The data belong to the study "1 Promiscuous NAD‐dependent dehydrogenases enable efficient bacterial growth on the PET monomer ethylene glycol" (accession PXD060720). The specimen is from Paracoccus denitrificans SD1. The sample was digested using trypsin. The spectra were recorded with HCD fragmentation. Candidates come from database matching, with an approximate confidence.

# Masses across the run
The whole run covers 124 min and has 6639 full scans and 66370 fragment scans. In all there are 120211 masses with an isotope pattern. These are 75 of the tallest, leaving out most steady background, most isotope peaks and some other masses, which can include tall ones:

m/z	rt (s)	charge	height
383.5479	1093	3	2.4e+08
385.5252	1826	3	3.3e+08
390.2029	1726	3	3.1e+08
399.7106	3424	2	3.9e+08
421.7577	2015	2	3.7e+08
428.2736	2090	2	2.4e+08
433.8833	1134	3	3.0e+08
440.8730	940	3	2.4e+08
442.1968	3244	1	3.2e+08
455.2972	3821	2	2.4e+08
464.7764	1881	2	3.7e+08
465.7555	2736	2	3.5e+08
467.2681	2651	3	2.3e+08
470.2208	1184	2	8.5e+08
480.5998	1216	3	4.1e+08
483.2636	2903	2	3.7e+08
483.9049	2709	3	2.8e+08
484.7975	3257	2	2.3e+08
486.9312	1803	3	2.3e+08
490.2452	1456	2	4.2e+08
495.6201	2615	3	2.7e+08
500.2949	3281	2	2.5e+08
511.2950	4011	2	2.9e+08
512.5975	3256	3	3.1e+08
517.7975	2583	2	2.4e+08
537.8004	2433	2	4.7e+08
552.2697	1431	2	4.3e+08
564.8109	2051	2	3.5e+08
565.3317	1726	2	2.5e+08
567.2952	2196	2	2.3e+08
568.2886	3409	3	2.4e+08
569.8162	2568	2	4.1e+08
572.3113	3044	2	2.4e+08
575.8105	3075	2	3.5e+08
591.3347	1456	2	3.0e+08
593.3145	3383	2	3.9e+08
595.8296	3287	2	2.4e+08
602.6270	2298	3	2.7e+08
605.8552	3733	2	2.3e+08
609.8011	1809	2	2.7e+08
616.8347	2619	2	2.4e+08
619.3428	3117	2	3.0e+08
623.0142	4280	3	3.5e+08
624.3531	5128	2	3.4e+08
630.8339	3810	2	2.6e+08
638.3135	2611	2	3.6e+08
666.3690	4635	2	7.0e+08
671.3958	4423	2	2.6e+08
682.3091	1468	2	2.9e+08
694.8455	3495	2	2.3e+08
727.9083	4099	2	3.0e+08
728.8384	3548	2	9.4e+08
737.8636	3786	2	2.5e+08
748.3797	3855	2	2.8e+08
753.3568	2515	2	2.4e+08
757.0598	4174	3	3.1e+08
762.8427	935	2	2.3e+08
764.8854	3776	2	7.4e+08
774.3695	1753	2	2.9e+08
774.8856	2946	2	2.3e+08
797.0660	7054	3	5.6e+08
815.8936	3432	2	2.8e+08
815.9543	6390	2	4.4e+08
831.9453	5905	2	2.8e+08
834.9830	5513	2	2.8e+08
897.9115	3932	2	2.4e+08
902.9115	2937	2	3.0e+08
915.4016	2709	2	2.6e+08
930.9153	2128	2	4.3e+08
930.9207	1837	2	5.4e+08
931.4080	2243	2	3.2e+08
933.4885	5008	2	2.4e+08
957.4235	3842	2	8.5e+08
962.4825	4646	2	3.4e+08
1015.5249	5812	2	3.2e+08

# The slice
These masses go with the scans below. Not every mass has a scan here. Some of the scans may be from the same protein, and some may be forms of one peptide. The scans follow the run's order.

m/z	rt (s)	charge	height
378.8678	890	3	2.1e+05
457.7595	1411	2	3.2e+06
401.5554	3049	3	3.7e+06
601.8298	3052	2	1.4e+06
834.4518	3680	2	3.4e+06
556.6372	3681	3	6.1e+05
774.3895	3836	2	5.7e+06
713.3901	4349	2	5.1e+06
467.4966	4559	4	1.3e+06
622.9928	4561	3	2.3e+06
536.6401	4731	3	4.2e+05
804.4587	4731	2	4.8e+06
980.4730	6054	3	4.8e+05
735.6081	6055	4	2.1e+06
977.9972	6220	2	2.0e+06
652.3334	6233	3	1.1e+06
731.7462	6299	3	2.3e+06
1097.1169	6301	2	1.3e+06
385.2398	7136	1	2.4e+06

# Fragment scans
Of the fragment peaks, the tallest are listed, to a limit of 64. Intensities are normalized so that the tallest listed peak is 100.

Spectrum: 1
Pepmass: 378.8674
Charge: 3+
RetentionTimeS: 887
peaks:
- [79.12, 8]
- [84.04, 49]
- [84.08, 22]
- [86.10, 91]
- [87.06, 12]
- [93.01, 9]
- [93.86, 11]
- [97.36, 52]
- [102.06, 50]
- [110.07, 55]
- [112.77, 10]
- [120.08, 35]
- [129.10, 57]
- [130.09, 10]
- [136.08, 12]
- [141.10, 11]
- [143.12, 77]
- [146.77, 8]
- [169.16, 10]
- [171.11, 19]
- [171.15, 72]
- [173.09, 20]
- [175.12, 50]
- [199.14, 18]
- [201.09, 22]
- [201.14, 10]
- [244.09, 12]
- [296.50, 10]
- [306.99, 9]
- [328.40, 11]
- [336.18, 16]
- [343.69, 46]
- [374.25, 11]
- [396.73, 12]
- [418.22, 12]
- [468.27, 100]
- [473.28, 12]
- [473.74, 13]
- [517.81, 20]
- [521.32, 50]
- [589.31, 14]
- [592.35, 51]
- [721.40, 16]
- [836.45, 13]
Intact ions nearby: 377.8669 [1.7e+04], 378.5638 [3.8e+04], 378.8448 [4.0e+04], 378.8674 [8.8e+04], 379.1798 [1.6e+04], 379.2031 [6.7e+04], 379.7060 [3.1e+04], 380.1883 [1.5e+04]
Ions assigned: nothing assigned
Sequence: not identified

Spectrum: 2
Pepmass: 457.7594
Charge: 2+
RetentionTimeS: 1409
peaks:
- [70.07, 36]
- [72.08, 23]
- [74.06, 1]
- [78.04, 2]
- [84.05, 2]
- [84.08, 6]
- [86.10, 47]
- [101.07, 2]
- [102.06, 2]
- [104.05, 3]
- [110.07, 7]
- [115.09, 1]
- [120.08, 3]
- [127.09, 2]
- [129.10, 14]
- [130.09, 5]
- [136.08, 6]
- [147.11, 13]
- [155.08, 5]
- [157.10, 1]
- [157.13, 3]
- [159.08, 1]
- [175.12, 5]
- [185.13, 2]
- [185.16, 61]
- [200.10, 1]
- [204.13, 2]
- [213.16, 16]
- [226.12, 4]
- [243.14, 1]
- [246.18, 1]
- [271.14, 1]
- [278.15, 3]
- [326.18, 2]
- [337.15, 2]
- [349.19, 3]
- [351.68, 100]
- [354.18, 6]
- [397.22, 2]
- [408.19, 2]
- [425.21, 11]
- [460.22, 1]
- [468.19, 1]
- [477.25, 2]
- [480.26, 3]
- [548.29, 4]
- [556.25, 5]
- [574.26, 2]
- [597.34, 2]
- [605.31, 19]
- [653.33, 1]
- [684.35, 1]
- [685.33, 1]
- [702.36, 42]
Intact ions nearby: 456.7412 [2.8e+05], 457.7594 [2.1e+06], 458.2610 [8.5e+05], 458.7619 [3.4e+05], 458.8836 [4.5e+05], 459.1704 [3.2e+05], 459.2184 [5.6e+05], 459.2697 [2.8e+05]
Ions assigned: imm. P 70.07; imm. V 72.08; imm. Q-17 84.05; imm. K-17 84.08; imm. L/I 86.10; imm. Q 101.07; imm. M 104.05; internal PG-28 127.09; y1-18 129.10; y1-17 130.09; y1 147.11; internal PG 155.08; a2 185.16; internal AQ 200.10; b2 213.16; internal PGA 226.12; internal AQA 271.14; y2 278.15; y3 349.19; y7^2 351.68; internal PGAQ 354.18; internal PGAQA 425.21; y4-17 460.22; y4 477.25; y5 548.29; internal PGAQAM 556.25; y6 605.31; y7-17 685.33; y7 702.36
Sequence: LVPGAQAMK (confidence 99%)
Protein: aminomethyltransferase (Pden_2348, A1B4J4)

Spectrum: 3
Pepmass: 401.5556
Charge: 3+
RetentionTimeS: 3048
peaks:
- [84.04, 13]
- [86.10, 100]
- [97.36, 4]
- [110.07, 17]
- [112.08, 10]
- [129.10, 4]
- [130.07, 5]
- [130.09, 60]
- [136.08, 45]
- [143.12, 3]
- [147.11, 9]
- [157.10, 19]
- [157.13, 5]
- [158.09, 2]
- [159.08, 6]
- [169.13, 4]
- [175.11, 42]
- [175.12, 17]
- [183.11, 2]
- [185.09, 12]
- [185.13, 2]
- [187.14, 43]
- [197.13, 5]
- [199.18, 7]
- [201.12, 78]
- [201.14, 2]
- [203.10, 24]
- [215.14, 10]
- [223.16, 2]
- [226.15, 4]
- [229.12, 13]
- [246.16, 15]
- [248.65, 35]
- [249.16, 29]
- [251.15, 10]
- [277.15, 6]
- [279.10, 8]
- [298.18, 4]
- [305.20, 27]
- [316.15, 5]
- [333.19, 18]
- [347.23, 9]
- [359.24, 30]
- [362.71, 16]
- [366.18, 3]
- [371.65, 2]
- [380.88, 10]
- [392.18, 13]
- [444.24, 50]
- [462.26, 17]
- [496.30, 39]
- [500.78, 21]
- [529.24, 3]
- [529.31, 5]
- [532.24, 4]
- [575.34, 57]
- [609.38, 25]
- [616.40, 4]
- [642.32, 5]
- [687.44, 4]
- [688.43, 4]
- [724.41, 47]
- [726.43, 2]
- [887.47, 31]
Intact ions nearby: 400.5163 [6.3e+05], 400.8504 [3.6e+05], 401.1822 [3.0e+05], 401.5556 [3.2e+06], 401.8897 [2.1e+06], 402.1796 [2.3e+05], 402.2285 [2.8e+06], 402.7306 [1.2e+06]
Ions assigned: imm. L/I 86.10; imm. H 110.07; imm. Y 136.08; internal LA-28 157.13; y1-17 158.09; a2 175.11; y1 175.12; b2-18 185.09; internal LA 185.13; internal TL-28 187.14; internal TL-18 197.13; b2 203.10; internal TL 215.14; internal LH-28 223.16; y2 246.16; y4^2 248.65; internal LY-28 249.16; internal LH 251.15; internal LY 277.15; internal YD 279.10; b3-18 298.18; y5^2 305.20; y3 359.24; y6^2 362.71; internal DLH 366.18; internal LYD 392.18; y7^2 444.24; y4 496.30; y8^2 500.78; internal YDLH 529.24; y5 609.38; y6 724.41; y7 887.47
Sequence: TTLYDLHLAR (confidence 99%)
Protein: aminomethyltransferase (Pden_2348, A1B4J4)
Looks chimeric with: DLIDSLK [z=2] - y1 147.11; b2 229.12; y3 347.23; y4 462.26; y5 575.34; y6 688.43

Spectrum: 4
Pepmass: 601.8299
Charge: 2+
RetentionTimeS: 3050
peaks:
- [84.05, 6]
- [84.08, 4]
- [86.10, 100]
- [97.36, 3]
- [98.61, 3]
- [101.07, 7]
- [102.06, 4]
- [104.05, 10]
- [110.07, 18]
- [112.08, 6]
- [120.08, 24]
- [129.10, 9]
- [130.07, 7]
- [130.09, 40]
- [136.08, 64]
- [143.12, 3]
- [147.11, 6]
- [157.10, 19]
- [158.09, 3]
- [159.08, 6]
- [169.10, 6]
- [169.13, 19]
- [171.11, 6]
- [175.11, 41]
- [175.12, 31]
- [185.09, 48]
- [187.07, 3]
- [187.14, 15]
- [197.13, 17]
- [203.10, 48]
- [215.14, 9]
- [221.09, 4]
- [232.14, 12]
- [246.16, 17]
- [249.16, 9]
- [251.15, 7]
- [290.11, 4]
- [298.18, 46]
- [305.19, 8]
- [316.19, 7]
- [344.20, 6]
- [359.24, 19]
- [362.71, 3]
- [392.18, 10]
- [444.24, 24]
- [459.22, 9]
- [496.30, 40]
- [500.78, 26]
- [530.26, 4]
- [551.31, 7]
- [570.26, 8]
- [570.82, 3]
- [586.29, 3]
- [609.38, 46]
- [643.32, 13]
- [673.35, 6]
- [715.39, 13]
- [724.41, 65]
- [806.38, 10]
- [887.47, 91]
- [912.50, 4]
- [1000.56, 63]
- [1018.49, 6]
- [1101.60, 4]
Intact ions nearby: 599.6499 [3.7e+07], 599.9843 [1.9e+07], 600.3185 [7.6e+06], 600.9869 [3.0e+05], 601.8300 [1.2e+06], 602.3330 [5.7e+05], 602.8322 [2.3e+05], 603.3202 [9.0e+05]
Same neutral mass as scan 3, in a different charge state and at about the same time. Shared peaks include that scan's y4, y5, y5^2, y6, y6^2, y7, y7^2 and y8^2.
Ions assigned: imm. L/I 86.10; imm. H 110.07; imm. Y 136.08; y1-17 158.09; a2 175.11; y1 175.12; b2-18 185.09; internal TL-28 187.14; internal TL-18 197.13; b2 203.10; internal TL 215.14; y2 246.16; internal LH 251.15; b3-18 298.18; y5^2 305.19; b3 316.19; y3 359.24; y6^2 362.71; internal LYD 392.18; y7^2 444.24; y4 496.30; y8^2 500.78; y9^2 551.31; y5 609.38; y6 724.41; y7 887.47; y8 1000.56; y9 1101.60
Sequence: TTLYDLHLAR (confidence 99%)
Protein: aminomethyltransferase (Pden_2348, A1B4J4)

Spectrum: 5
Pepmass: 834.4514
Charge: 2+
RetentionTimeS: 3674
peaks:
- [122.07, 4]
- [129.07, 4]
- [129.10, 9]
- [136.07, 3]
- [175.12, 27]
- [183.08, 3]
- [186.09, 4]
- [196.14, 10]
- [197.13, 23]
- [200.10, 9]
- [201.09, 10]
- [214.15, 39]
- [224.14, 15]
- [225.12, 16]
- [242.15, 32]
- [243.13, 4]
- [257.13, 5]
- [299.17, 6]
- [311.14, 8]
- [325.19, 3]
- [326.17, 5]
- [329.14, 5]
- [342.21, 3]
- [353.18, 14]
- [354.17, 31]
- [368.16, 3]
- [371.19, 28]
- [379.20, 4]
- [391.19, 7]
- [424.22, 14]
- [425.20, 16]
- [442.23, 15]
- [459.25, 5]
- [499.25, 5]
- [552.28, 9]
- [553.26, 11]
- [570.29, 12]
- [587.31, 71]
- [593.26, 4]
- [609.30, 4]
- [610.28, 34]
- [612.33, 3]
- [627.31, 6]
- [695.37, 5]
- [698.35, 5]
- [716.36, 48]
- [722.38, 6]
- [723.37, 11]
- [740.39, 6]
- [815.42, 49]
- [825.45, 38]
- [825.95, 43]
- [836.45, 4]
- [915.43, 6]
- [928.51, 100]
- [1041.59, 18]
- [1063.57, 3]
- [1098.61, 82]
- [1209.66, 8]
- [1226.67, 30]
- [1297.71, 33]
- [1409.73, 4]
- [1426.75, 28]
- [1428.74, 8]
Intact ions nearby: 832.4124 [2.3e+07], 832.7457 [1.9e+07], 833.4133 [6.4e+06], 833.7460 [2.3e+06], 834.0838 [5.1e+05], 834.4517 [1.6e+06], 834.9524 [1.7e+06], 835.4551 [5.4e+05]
Ions assigned: y1 175.12; internal EA-18 183.08; internal QG 186.09; internal PV 197.13; internal AQ 200.10; internal EA 201.09; a2 214.15; b2-18 224.14; b2-17 225.12; b2 242.15; internal LE 243.13; internal AQG 257.13; internal QGI 299.17; internal EAQ-18 311.14; internal VEP 326.17; internal EAQ 329.14; b3-18 353.18; b3-17 354.17; b3 371.19; y3 391.19; b4-18 424.22; b4-17 425.20; b4 442.23; b5-18 552.28; b5-17 553.26; b5 570.29; y5 587.31; b6-18 609.30; b6-17 610.28; b6 627.31; y6-18 698.35; y6 716.36; b7-18 722.38; b7-17 723.37; b7 740.39; y7 815.42; prec-18^2 825.45; prec-18^2+i 825.95; b8-17 836.45; y8 928.51; y9 1041.59; b10-18 1063.57; y10 1098.61; y11 1226.67; y12 1297.71; y13-17 1409.73; y13 1426.75
Sequence: QLEAQGILVEPVTDR (confidence 99%)
Protein: aminomethyltransferase (Pden_2348, A1B4J4)

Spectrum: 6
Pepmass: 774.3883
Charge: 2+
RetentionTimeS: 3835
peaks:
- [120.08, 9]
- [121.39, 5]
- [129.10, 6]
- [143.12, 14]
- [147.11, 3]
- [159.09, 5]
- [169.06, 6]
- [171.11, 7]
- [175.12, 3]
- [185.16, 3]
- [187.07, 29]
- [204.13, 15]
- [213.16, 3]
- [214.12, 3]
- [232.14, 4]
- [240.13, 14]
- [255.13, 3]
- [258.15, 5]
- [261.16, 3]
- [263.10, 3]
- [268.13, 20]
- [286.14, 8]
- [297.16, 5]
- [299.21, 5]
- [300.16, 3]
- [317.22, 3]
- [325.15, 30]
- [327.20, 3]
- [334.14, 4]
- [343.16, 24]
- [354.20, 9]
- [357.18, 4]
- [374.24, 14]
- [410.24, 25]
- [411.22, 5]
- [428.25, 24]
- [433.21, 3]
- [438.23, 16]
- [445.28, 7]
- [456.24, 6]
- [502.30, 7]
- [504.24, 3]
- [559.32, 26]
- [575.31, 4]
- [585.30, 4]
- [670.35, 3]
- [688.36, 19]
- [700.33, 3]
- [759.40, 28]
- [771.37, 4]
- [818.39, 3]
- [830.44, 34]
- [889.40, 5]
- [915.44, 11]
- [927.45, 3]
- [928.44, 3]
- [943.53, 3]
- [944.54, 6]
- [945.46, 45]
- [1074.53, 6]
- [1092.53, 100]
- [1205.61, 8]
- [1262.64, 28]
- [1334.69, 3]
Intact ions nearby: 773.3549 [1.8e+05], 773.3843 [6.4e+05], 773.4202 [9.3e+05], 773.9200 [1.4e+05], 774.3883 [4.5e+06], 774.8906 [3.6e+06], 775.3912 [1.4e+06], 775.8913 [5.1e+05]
Ions assigned: imm. F 120.08; y1-18 129.10; internal GI-28 143.12; y1 147.11; b2-18 169.06; internal GI 171.11; b2 187.07; y2 204.13; internal GVG 214.12; a3 258.15; internal IF 261.16; internal FD 263.10; b3-18 268.13; b3 286.14; y3-18 299.21; y3 317.22; b4-18 325.15; internal GVGI 327.20; internal FDA 334.14; b4 343.16; y4 374.24; y5-17 428.25; internal GIFD 433.21; b5-18 438.23; y5 445.28; b5 456.24; y6 502.30; y7 559.32; b6-18 585.30; y8-18 670.35; y8 688.36; b7-18 700.33; y9 759.40; b8-18 771.37; y10 830.44; y11-18 927.45; y11-17 928.44; y11 945.46; y12-18 1074.53; y12 1092.53; y13 1205.61; y14 1262.64
Sequence: EGVGIFDAAEGGAGLGK (confidence 99%)
Protein: aminomethyltransferase (Pden_2348, A1B4J4)

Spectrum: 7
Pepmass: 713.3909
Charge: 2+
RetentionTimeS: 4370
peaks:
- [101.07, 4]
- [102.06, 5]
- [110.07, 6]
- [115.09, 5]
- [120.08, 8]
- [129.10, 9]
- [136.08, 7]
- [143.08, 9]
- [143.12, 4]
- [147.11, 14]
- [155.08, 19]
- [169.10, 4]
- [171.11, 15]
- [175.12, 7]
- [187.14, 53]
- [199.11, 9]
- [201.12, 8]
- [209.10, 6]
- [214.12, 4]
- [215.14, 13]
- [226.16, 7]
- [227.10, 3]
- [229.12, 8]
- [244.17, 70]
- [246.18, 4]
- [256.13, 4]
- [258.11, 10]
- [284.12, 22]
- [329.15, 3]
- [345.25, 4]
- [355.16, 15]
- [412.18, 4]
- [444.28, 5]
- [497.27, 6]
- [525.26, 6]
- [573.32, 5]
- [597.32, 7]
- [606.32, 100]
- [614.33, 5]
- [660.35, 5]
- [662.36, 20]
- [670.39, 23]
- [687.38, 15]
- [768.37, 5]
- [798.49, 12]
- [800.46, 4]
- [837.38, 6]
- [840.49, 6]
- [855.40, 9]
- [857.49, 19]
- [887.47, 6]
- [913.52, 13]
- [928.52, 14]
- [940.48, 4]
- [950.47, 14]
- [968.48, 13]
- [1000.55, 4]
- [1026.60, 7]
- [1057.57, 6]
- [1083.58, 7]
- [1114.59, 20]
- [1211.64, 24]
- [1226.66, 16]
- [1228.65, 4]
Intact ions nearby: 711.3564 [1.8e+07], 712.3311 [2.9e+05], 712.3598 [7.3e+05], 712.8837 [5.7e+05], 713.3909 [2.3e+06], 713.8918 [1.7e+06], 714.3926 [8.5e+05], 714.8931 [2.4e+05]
Ions assigned: imm. E 102.06; y1-18 129.10; internal GL-28 143.12; y1 147.11; internal PG 155.08; internal GL 171.11; a2 187.14; internal SI 201.12; b2 215.14; y2-18 226.16; y2 244.17; internal GEA 258.11; internal PGE 284.12; internal PGEA 355.16; internal PGEAG 412.18; y4 444.28; y12-18^2 597.32; y12^2 606.32; y6 687.38; y7 800.46; y8 857.49; y9 928.52; y10 1057.57; y11 1114.59; y12 1211.64
Sequence: TLPGEAGLGWSIPK (confidence 99%)
Protein: aminomethyltransferase (Pden_2348, A1B4J4)
Looks chimeric with: AAAGELDGPLWVVK [z=2] - b2 143.08; b3 214.12; y2 246.18; y3 345.25; y7 798.49; y8 913.52

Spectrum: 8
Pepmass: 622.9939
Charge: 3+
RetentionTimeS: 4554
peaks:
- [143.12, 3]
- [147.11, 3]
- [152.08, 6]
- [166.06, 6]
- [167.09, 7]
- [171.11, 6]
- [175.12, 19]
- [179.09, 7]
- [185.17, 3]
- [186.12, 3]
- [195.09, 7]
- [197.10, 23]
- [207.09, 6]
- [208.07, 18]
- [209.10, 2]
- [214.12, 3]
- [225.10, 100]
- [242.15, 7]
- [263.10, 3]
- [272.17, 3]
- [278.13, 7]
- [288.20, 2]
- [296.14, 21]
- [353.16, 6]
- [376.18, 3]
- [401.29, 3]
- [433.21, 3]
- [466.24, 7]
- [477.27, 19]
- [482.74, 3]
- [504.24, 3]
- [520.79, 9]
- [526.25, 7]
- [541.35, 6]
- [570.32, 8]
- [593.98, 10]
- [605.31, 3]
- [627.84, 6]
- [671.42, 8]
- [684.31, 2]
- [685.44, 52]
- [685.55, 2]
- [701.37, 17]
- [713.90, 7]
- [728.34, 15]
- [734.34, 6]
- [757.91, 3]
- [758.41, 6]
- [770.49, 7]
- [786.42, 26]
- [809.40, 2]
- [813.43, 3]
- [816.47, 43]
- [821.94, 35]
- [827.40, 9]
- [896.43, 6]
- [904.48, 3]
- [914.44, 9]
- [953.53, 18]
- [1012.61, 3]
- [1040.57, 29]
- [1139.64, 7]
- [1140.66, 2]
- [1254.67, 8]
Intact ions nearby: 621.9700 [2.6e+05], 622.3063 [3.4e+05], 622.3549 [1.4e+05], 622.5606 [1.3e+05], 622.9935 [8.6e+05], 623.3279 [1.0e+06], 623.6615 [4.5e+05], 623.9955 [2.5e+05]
Ions assigned: internal GL-28 143.12; internal GL 171.11; y1 175.12; a2 197.10; b2-18 207.09; internal HA 209.10; b2 225.10; internal AGL 242.15; internal FD 263.10; b3-18 278.13; y2 288.20; b3 296.14; b4 353.16; internal LFD 376.18; y3 401.29; b5 466.24; y8^2 477.27; y9^2 520.79; b10^2 526.25; y10^2 570.32; y16^3 593.98; b13^2 684.31; y6 685.44; y12^2 701.37; b7 728.34; y13^2 757.91; y13^2+i 758.41; y14^2 786.42; b8-18 809.40; y15-17^2 813.43; y7 816.47; y15^2 821.94; b8 827.40; b9-18 896.43; b9 914.44; y8 953.53; y9 1040.57; y10 1139.64; y11 1254.67
Sequence: SHAGLFDVSHMGQVILR (confidence 99%)
Protein: aminomethyltransferase (Pden_2348, A1B4J4)

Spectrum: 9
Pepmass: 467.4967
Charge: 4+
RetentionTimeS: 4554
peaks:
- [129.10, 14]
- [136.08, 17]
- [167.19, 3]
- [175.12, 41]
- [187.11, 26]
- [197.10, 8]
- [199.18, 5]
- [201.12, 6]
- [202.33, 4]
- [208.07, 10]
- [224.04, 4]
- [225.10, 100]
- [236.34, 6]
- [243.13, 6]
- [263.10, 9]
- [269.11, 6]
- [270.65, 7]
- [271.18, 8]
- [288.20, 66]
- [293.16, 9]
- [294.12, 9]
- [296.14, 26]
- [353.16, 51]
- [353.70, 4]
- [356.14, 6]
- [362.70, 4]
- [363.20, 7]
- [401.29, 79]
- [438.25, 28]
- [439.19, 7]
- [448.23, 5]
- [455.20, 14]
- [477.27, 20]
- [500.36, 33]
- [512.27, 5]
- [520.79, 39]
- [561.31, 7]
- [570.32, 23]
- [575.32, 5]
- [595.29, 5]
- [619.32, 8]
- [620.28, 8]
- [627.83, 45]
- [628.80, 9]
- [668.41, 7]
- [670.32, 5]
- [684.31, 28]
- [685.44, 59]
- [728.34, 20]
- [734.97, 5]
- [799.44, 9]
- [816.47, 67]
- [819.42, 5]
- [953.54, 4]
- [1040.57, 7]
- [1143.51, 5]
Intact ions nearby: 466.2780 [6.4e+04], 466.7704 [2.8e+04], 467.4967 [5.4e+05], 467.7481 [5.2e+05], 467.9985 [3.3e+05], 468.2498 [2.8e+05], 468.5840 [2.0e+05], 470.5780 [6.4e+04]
Same neutral mass as scan 8, at another charge and at about the same time. The peaks in common include that scan's y3, y6, y7, y8, y8^2, y9, y9^2 and y10^2.
Ions assigned: y1 175.12; internal VS 187.11; a2 197.10; b2 225.10; internal FD 263.10; internal HM 269.11; y2-17 271.18; y2 288.20; b3 296.14; b4 353.16; internal SHM 356.14; y3 401.29; internal DVSH 439.19; b5-18 448.23; internal VSHM 455.20; y8^2 477.27; y4 500.36; y9-17^2 512.27; y9^2 520.79; y10-18^2 561.31; y10^2 570.32; y11-17^2 619.32; b12^2 620.28; y11^2 627.83; y6-17 668.41; b13^2 684.31; y6 685.44; b7 728.34; y7-17 799.44; y7 816.47; y8 953.54; y9 1040.57
Sequence: SHAGLFDVSHMGQVILR (confidence 99%)
Protein: aminomethyltransferase (Pden_2348, A1B4J4)

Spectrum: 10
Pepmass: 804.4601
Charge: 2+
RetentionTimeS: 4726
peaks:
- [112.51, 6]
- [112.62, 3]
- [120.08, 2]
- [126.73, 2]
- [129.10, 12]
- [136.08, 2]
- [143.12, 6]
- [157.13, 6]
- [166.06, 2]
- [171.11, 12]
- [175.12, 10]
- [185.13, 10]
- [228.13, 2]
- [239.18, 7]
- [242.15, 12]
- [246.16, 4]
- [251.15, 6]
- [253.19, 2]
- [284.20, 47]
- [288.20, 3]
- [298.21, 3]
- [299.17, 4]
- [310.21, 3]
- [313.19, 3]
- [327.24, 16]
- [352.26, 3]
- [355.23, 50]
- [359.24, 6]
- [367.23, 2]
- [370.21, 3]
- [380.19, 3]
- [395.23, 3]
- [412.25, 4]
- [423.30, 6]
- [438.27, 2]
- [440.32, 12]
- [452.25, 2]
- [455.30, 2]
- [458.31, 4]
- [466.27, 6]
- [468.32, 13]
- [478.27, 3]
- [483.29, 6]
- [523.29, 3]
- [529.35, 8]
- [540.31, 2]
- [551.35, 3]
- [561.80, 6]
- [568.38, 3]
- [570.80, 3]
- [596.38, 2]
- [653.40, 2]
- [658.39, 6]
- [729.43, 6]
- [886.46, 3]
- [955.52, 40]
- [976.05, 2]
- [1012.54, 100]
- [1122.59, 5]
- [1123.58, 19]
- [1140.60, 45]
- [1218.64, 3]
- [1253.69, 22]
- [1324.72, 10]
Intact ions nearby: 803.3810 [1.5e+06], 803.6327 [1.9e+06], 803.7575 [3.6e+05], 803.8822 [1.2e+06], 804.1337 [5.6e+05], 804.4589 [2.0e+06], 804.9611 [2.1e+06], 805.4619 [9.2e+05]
Ions assigned: a2 143.12; internal LA-28 157.13; b2 171.11; y1 175.12; internal LA 185.13; internal LQ 242.15; y2 246.16; b3 284.20; internal LLA 298.21; internal LQG 299.17; internal ALQ 313.19; a4 327.24; b4 355.23; y3 359.24; internal ALQG 370.21; a5 440.32; y4 458.31; b5 468.32; y9^2 478.27; y5 529.35; y11-18^2 561.80; a6 568.38; y11^2 570.80; b6 596.38; b7 653.40; y6 658.39; y7 729.43; y9 955.52; y10 1012.54; y11-18 1122.59; y11-17 1123.58; y11 1140.60; y12 1253.69; y13 1324.72
Sequence: GLLALQGPEAEAVLAR (confidence 99%)
Protein: aminomethyltransferase (Pden_2348, A1B4J4)

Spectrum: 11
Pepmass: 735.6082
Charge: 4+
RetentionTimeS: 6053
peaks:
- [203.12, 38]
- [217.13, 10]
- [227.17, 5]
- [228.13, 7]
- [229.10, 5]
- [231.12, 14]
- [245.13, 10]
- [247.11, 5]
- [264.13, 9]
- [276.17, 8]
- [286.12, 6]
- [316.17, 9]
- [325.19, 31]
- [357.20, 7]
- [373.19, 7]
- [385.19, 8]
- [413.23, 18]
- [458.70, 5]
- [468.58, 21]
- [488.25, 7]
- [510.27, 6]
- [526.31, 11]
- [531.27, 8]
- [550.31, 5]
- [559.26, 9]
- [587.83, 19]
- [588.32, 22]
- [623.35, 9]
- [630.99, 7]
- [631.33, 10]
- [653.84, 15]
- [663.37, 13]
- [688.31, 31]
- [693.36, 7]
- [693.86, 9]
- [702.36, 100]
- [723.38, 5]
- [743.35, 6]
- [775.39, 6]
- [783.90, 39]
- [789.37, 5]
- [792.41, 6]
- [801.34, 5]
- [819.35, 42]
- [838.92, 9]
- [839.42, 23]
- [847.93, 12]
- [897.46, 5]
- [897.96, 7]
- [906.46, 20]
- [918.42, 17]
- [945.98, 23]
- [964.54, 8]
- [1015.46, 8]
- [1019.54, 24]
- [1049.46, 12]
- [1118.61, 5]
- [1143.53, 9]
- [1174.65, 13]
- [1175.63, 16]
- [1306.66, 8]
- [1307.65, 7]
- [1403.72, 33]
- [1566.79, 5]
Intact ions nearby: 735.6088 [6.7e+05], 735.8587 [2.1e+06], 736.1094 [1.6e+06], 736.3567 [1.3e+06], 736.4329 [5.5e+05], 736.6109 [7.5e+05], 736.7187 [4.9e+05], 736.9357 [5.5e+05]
Ions assigned: a2 203.12; internal PF-28 217.13; internal VQ 228.13; internal MP 229.10; b2 231.12; internal PF 245.13; y2 276.17; internal PMG 286.12; internal PFA 316.17; internal PVQ 325.19; internal PFAG 373.19; internal PMGV 385.19; y3 413.23; y12^3 468.58; internal PVQY 488.25; y8^2 510.27; y4 526.31; internal PFAGW 559.26; y10^2 588.32; y16^3 630.99; y16^3+i 631.33; y11^2 653.84; y5 663.37; internal PFAGWE 688.31; y12-18^2 693.36; y12-17^2 693.86; y12^2 702.36; y6-17 775.39; y13^2 783.90; b7 789.37; y6 792.41; y14-18^2 838.92; y14-17^2 839.42; y14^2 847.93; y15^2 897.46; y15^2+i 897.96; y7 906.46; b8 918.42; y16^2 945.98; y8 1019.54; b9 1049.46; y9 1118.61; y10 1175.63; y11 1306.66; y12 1403.72; y13 1566.79
Sequence: MVPFAGWEMPVQYPMGVLNEHLHTR (confidence 99%)
Protein: aminomethyltransferase (Pden_2348, A1B4J4)

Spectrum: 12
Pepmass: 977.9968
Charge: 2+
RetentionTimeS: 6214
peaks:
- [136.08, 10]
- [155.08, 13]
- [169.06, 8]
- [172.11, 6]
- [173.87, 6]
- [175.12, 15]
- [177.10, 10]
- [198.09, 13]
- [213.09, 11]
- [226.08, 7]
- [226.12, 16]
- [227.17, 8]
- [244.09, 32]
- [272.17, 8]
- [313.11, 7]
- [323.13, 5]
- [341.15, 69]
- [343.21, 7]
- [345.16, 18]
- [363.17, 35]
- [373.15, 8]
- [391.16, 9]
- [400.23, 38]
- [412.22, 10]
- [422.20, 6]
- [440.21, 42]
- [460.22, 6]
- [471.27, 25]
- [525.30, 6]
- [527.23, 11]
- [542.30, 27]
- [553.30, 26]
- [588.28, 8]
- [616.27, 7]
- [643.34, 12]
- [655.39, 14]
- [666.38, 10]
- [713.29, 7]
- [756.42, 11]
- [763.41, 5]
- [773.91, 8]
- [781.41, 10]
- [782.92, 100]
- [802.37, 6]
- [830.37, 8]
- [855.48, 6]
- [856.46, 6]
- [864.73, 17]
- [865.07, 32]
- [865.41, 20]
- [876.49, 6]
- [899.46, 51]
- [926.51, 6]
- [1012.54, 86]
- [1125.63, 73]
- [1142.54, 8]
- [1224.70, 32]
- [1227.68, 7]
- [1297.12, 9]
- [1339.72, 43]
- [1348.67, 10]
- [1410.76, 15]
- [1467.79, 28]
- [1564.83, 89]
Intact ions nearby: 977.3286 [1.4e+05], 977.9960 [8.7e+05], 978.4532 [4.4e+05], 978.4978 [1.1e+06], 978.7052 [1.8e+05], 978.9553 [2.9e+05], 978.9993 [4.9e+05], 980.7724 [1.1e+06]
Ions assigned: internal PG 155.08; b2-18 169.06; y1 175.12; b3-18 226.08; internal PGA 226.12; internal IL 227.17; b3 244.09; internal PGAD 341.15; y3 343.21; a4 363.17; b4-18 373.15; b4 391.16; y4 400.23; internal PGADV 440.21; y5 471.27; b6-18 527.23; y6 542.30; internal PGADVI 553.30; a7 588.28; b7 616.27; y7 655.39; b8-18 713.29; y16-18^2 773.91; y16^2 782.92; a9 802.37; b9 830.37; y17^2 856.46; y9 899.46; y10 1012.54; y11 1125.63; y12 1224.70; y13 1339.72; y14 1410.76; y15 1467.79; y16 1564.83
Sequence: EGGFPGADVILDELAAGPAR (confidence 99%)
Protein: aminomethyltransferase (Pden_2348, A1B4J4)

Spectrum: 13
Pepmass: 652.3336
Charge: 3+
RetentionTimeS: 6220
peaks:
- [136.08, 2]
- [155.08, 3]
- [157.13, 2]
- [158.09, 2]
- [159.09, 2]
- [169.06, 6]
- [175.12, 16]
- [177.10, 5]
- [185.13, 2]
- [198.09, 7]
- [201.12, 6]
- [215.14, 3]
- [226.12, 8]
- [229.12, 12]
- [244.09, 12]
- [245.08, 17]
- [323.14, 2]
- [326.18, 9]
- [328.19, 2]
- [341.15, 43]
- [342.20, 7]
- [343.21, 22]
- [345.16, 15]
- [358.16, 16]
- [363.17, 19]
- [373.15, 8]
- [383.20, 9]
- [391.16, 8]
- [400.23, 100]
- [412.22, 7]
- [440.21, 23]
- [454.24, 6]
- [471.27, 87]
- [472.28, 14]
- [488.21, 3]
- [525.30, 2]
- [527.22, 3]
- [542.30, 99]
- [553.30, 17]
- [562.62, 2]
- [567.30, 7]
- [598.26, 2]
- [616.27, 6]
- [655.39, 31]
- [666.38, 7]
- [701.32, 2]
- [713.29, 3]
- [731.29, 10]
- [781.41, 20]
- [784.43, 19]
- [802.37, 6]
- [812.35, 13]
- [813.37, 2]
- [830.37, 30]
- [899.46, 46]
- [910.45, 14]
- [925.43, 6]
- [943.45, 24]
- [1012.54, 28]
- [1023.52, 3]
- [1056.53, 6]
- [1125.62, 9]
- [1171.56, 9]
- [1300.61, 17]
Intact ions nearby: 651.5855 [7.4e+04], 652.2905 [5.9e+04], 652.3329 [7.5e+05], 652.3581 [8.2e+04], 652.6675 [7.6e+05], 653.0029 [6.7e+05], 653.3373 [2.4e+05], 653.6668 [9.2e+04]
Same neutral mass as scan 12, in a different charge state and at about the same time. Recurring here: scan 12's y3, y4, y5, y6, y7, y9, y10 and y11.
Ions assigned: internal PG 155.08; internal LA-28 157.13; y1-17 158.09; b2-18 169.06; y1 175.12; internal LA 185.13; internal LD-28 201.12; internal PGA 226.12; internal LD 229.12; b3 244.09; internal DE 245.08; y3-17 326.18; internal DVI 328.19; internal PGAD 341.15; internal ILD 342.20; y3 343.21; internal LDE 358.16; a4 363.17; b4-18 373.15; y4-17 383.20; b4 391.16; y4 400.23; internal PGADV 440.21; y5-17 454.24; y5 471.27; b5 488.21; b6-18 527.22; y6 542.30; internal PGADVI 553.30; b7-18 598.26; b7 616.27; y7 655.39; b8-18 713.29; b8 731.29; y8 784.43; a9 802.37; b9-18 812.35; b9 830.37; y9 899.46; b10-18 925.43; b10 943.45; y10 1012.54; b11 1056.53; y11 1125.62; b12 1171.56; b13 1300.61
Sequence: EGGFPGADVILDELAAGPAR (confidence 99%)
Protein: aminomethyltransferase (Pden_2348, A1B4J4)

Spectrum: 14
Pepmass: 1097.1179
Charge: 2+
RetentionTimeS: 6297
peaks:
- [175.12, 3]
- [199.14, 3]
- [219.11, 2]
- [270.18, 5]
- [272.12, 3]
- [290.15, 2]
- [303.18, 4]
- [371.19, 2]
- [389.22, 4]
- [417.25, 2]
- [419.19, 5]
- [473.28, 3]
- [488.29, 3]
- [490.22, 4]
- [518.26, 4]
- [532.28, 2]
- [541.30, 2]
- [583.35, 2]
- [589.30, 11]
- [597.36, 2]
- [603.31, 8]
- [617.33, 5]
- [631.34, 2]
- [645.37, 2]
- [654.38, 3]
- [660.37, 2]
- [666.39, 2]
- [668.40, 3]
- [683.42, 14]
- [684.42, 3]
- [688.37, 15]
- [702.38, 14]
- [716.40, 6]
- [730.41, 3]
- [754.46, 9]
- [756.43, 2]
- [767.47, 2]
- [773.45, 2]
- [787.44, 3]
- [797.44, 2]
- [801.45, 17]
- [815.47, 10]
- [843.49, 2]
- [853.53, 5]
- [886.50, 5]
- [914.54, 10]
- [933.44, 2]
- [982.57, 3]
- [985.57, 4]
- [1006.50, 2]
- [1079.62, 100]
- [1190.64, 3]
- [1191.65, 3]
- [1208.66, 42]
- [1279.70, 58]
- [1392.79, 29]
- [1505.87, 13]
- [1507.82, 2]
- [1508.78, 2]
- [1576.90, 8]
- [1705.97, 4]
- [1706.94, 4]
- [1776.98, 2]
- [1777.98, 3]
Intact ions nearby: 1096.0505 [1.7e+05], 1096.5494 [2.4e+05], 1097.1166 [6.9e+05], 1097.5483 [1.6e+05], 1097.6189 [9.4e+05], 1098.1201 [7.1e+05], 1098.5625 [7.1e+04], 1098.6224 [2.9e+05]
Ions assigned: y1 175.12; b2 199.14; internal AF 219.11; b3 270.18; internal AEA 272.12; internal AFA 290.15; y3 303.18; internal VAFA 389.22; b4 417.25; internal AFAE 419.19; y5 473.28; b5 488.29; b6 617.33; y13-18^2 631.34; a7 660.37; y7-17 666.39; y7 683.42; b7 688.37; y8 754.46; b8 801.45; y9 853.53; b9 914.54; y10 982.57; b10 985.57; y11 1079.62; y12 1208.66; y13 1279.70; y14 1392.79; y15 1505.87; y16 1576.90; y18 1776.98; b18 1777.98
Sequence: VVAFAEALLAEPEVAPIGLGAR (confidence 99%)
Protein: aminomethyltransferase (Pden_2348, A1B4J4)

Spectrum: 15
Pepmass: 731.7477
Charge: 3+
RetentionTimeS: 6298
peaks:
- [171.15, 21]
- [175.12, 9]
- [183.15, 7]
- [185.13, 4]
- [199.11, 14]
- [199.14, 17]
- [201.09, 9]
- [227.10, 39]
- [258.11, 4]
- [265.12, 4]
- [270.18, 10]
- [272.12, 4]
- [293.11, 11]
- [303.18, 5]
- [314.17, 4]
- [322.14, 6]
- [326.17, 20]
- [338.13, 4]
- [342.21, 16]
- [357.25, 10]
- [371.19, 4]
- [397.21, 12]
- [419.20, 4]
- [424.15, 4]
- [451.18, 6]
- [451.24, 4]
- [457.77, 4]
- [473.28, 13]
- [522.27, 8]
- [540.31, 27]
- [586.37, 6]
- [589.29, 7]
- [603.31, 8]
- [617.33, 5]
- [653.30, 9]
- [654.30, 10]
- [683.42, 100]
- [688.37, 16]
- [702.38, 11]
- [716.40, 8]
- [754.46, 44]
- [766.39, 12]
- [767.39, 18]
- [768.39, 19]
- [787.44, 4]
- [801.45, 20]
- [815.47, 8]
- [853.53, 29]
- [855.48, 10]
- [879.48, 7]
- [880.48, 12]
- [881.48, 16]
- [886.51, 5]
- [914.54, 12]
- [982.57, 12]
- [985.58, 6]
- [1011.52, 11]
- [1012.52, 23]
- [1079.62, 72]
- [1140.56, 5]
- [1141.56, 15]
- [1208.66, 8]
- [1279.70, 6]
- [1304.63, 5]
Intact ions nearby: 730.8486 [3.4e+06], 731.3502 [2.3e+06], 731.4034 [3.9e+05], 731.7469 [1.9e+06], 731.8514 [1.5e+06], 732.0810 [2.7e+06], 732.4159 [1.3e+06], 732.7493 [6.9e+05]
The same neutral mass as scan 14, at another charge and at about the same time. Shared peaks include scan 14's y5, y7, y8, y9, y10, y11, y12 and y13.
Ions assigned: a2 171.15; y1 175.12; internal AL 185.13; internal EP-28 199.11; b2 199.14; internal AE 201.09; internal EP 227.10; b3 270.18; internal AEA 272.12; y3 303.18; internal EAL 314.17; internal PEV 326.17; y7^2 342.21; internal PEVA 397.21; internal AFAE 419.20; y5 473.28; y11^2 540.31; y6 586.37; b6 617.33; y7 683.42; b7 688.37; y8 754.46; b8 801.45; y9 853.53; y18-17^2 880.48; b9 914.54; y10 982.57; b10 985.58; y11 1079.62; y12 1208.66; y13 1279.70
Sequence: VVAFAEALLAEPEVAPIGLGAR (confidence 99%)
Protein: aminomethyltransferase (Pden_2348, A1B4J4)
Looks chimeric with: SAYEMILMAFER [z=2] - b3 322.14; y4 522.27; y5 653.30; y6 766.39; y7 879.48

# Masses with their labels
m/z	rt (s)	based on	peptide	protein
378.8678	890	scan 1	unlabelled	-
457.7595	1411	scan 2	LVPGAQAMK	aminomethyltransferase (A1B4J4)
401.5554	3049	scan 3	TTLYDLHLAR	aminomethyltransferase (A1B4J4)
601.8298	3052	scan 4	TTLYDLHLAR	aminomethyltransferase (A1B4J4)
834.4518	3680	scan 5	QLEAQGILVEPVTDR	aminomethyltransferase (A1B4J4)
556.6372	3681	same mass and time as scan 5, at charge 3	QLEAQGILVEPVTDR	aminomethyltransferase (A1B4J4)
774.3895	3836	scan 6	EGVGIFDAAEGGAGLGK	aminomethyltransferase (A1B4J4)
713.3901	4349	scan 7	TLPGEAGLGWSIPK	aminomethyltransferase (A1B4J4)
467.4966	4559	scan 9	SHAGLFDVSHMGQVILR	aminomethyltransferase (A1B4J4)
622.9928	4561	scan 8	SHAGLFDVSHMGQVILR	aminomethyltransferase (A1B4J4)
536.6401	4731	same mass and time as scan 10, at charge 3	GLLALQGPEAEAVLAR	aminomethyltransferase (A1B4J4)
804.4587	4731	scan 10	GLLALQGPEAEAVLAR	aminomethyltransferase (A1B4J4)
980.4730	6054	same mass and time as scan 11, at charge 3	MVPFAGWEMPVQYPMGVLNEHLHTR	aminomethyltransferase (A1B4J4)
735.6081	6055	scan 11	MVPFAGWEMPVQYPMGVLNEHLHTR	aminomethyltransferase (A1B4J4)
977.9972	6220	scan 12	EGGFPGADVILDELAAGPAR	aminomethyltransferase (A1B4J4)
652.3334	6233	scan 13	EGGFPGADVILDELAAGPAR	aminomethyltransferase (A1B4J4)
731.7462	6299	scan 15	VVAFAEALLAEPEVAPIGLGAR	aminomethyltransferase (A1B4J4)
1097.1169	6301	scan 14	VVAFAEALLAEPEVAPIGLGAR	aminomethyltransferase (A1B4J4)
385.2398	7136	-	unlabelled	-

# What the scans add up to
- Scans 2, 3, 4, 5, 6, 7, 8, 9, 10, 11, 12, 13, 14 and 15: 10 peptides of aminomethyltransferase (Pden_2348, A1B4J4). These scans cover residues 7-16, 20-61, 128-167, 203-224, 244-257, 266-285 and 300-316 of its 370 residues.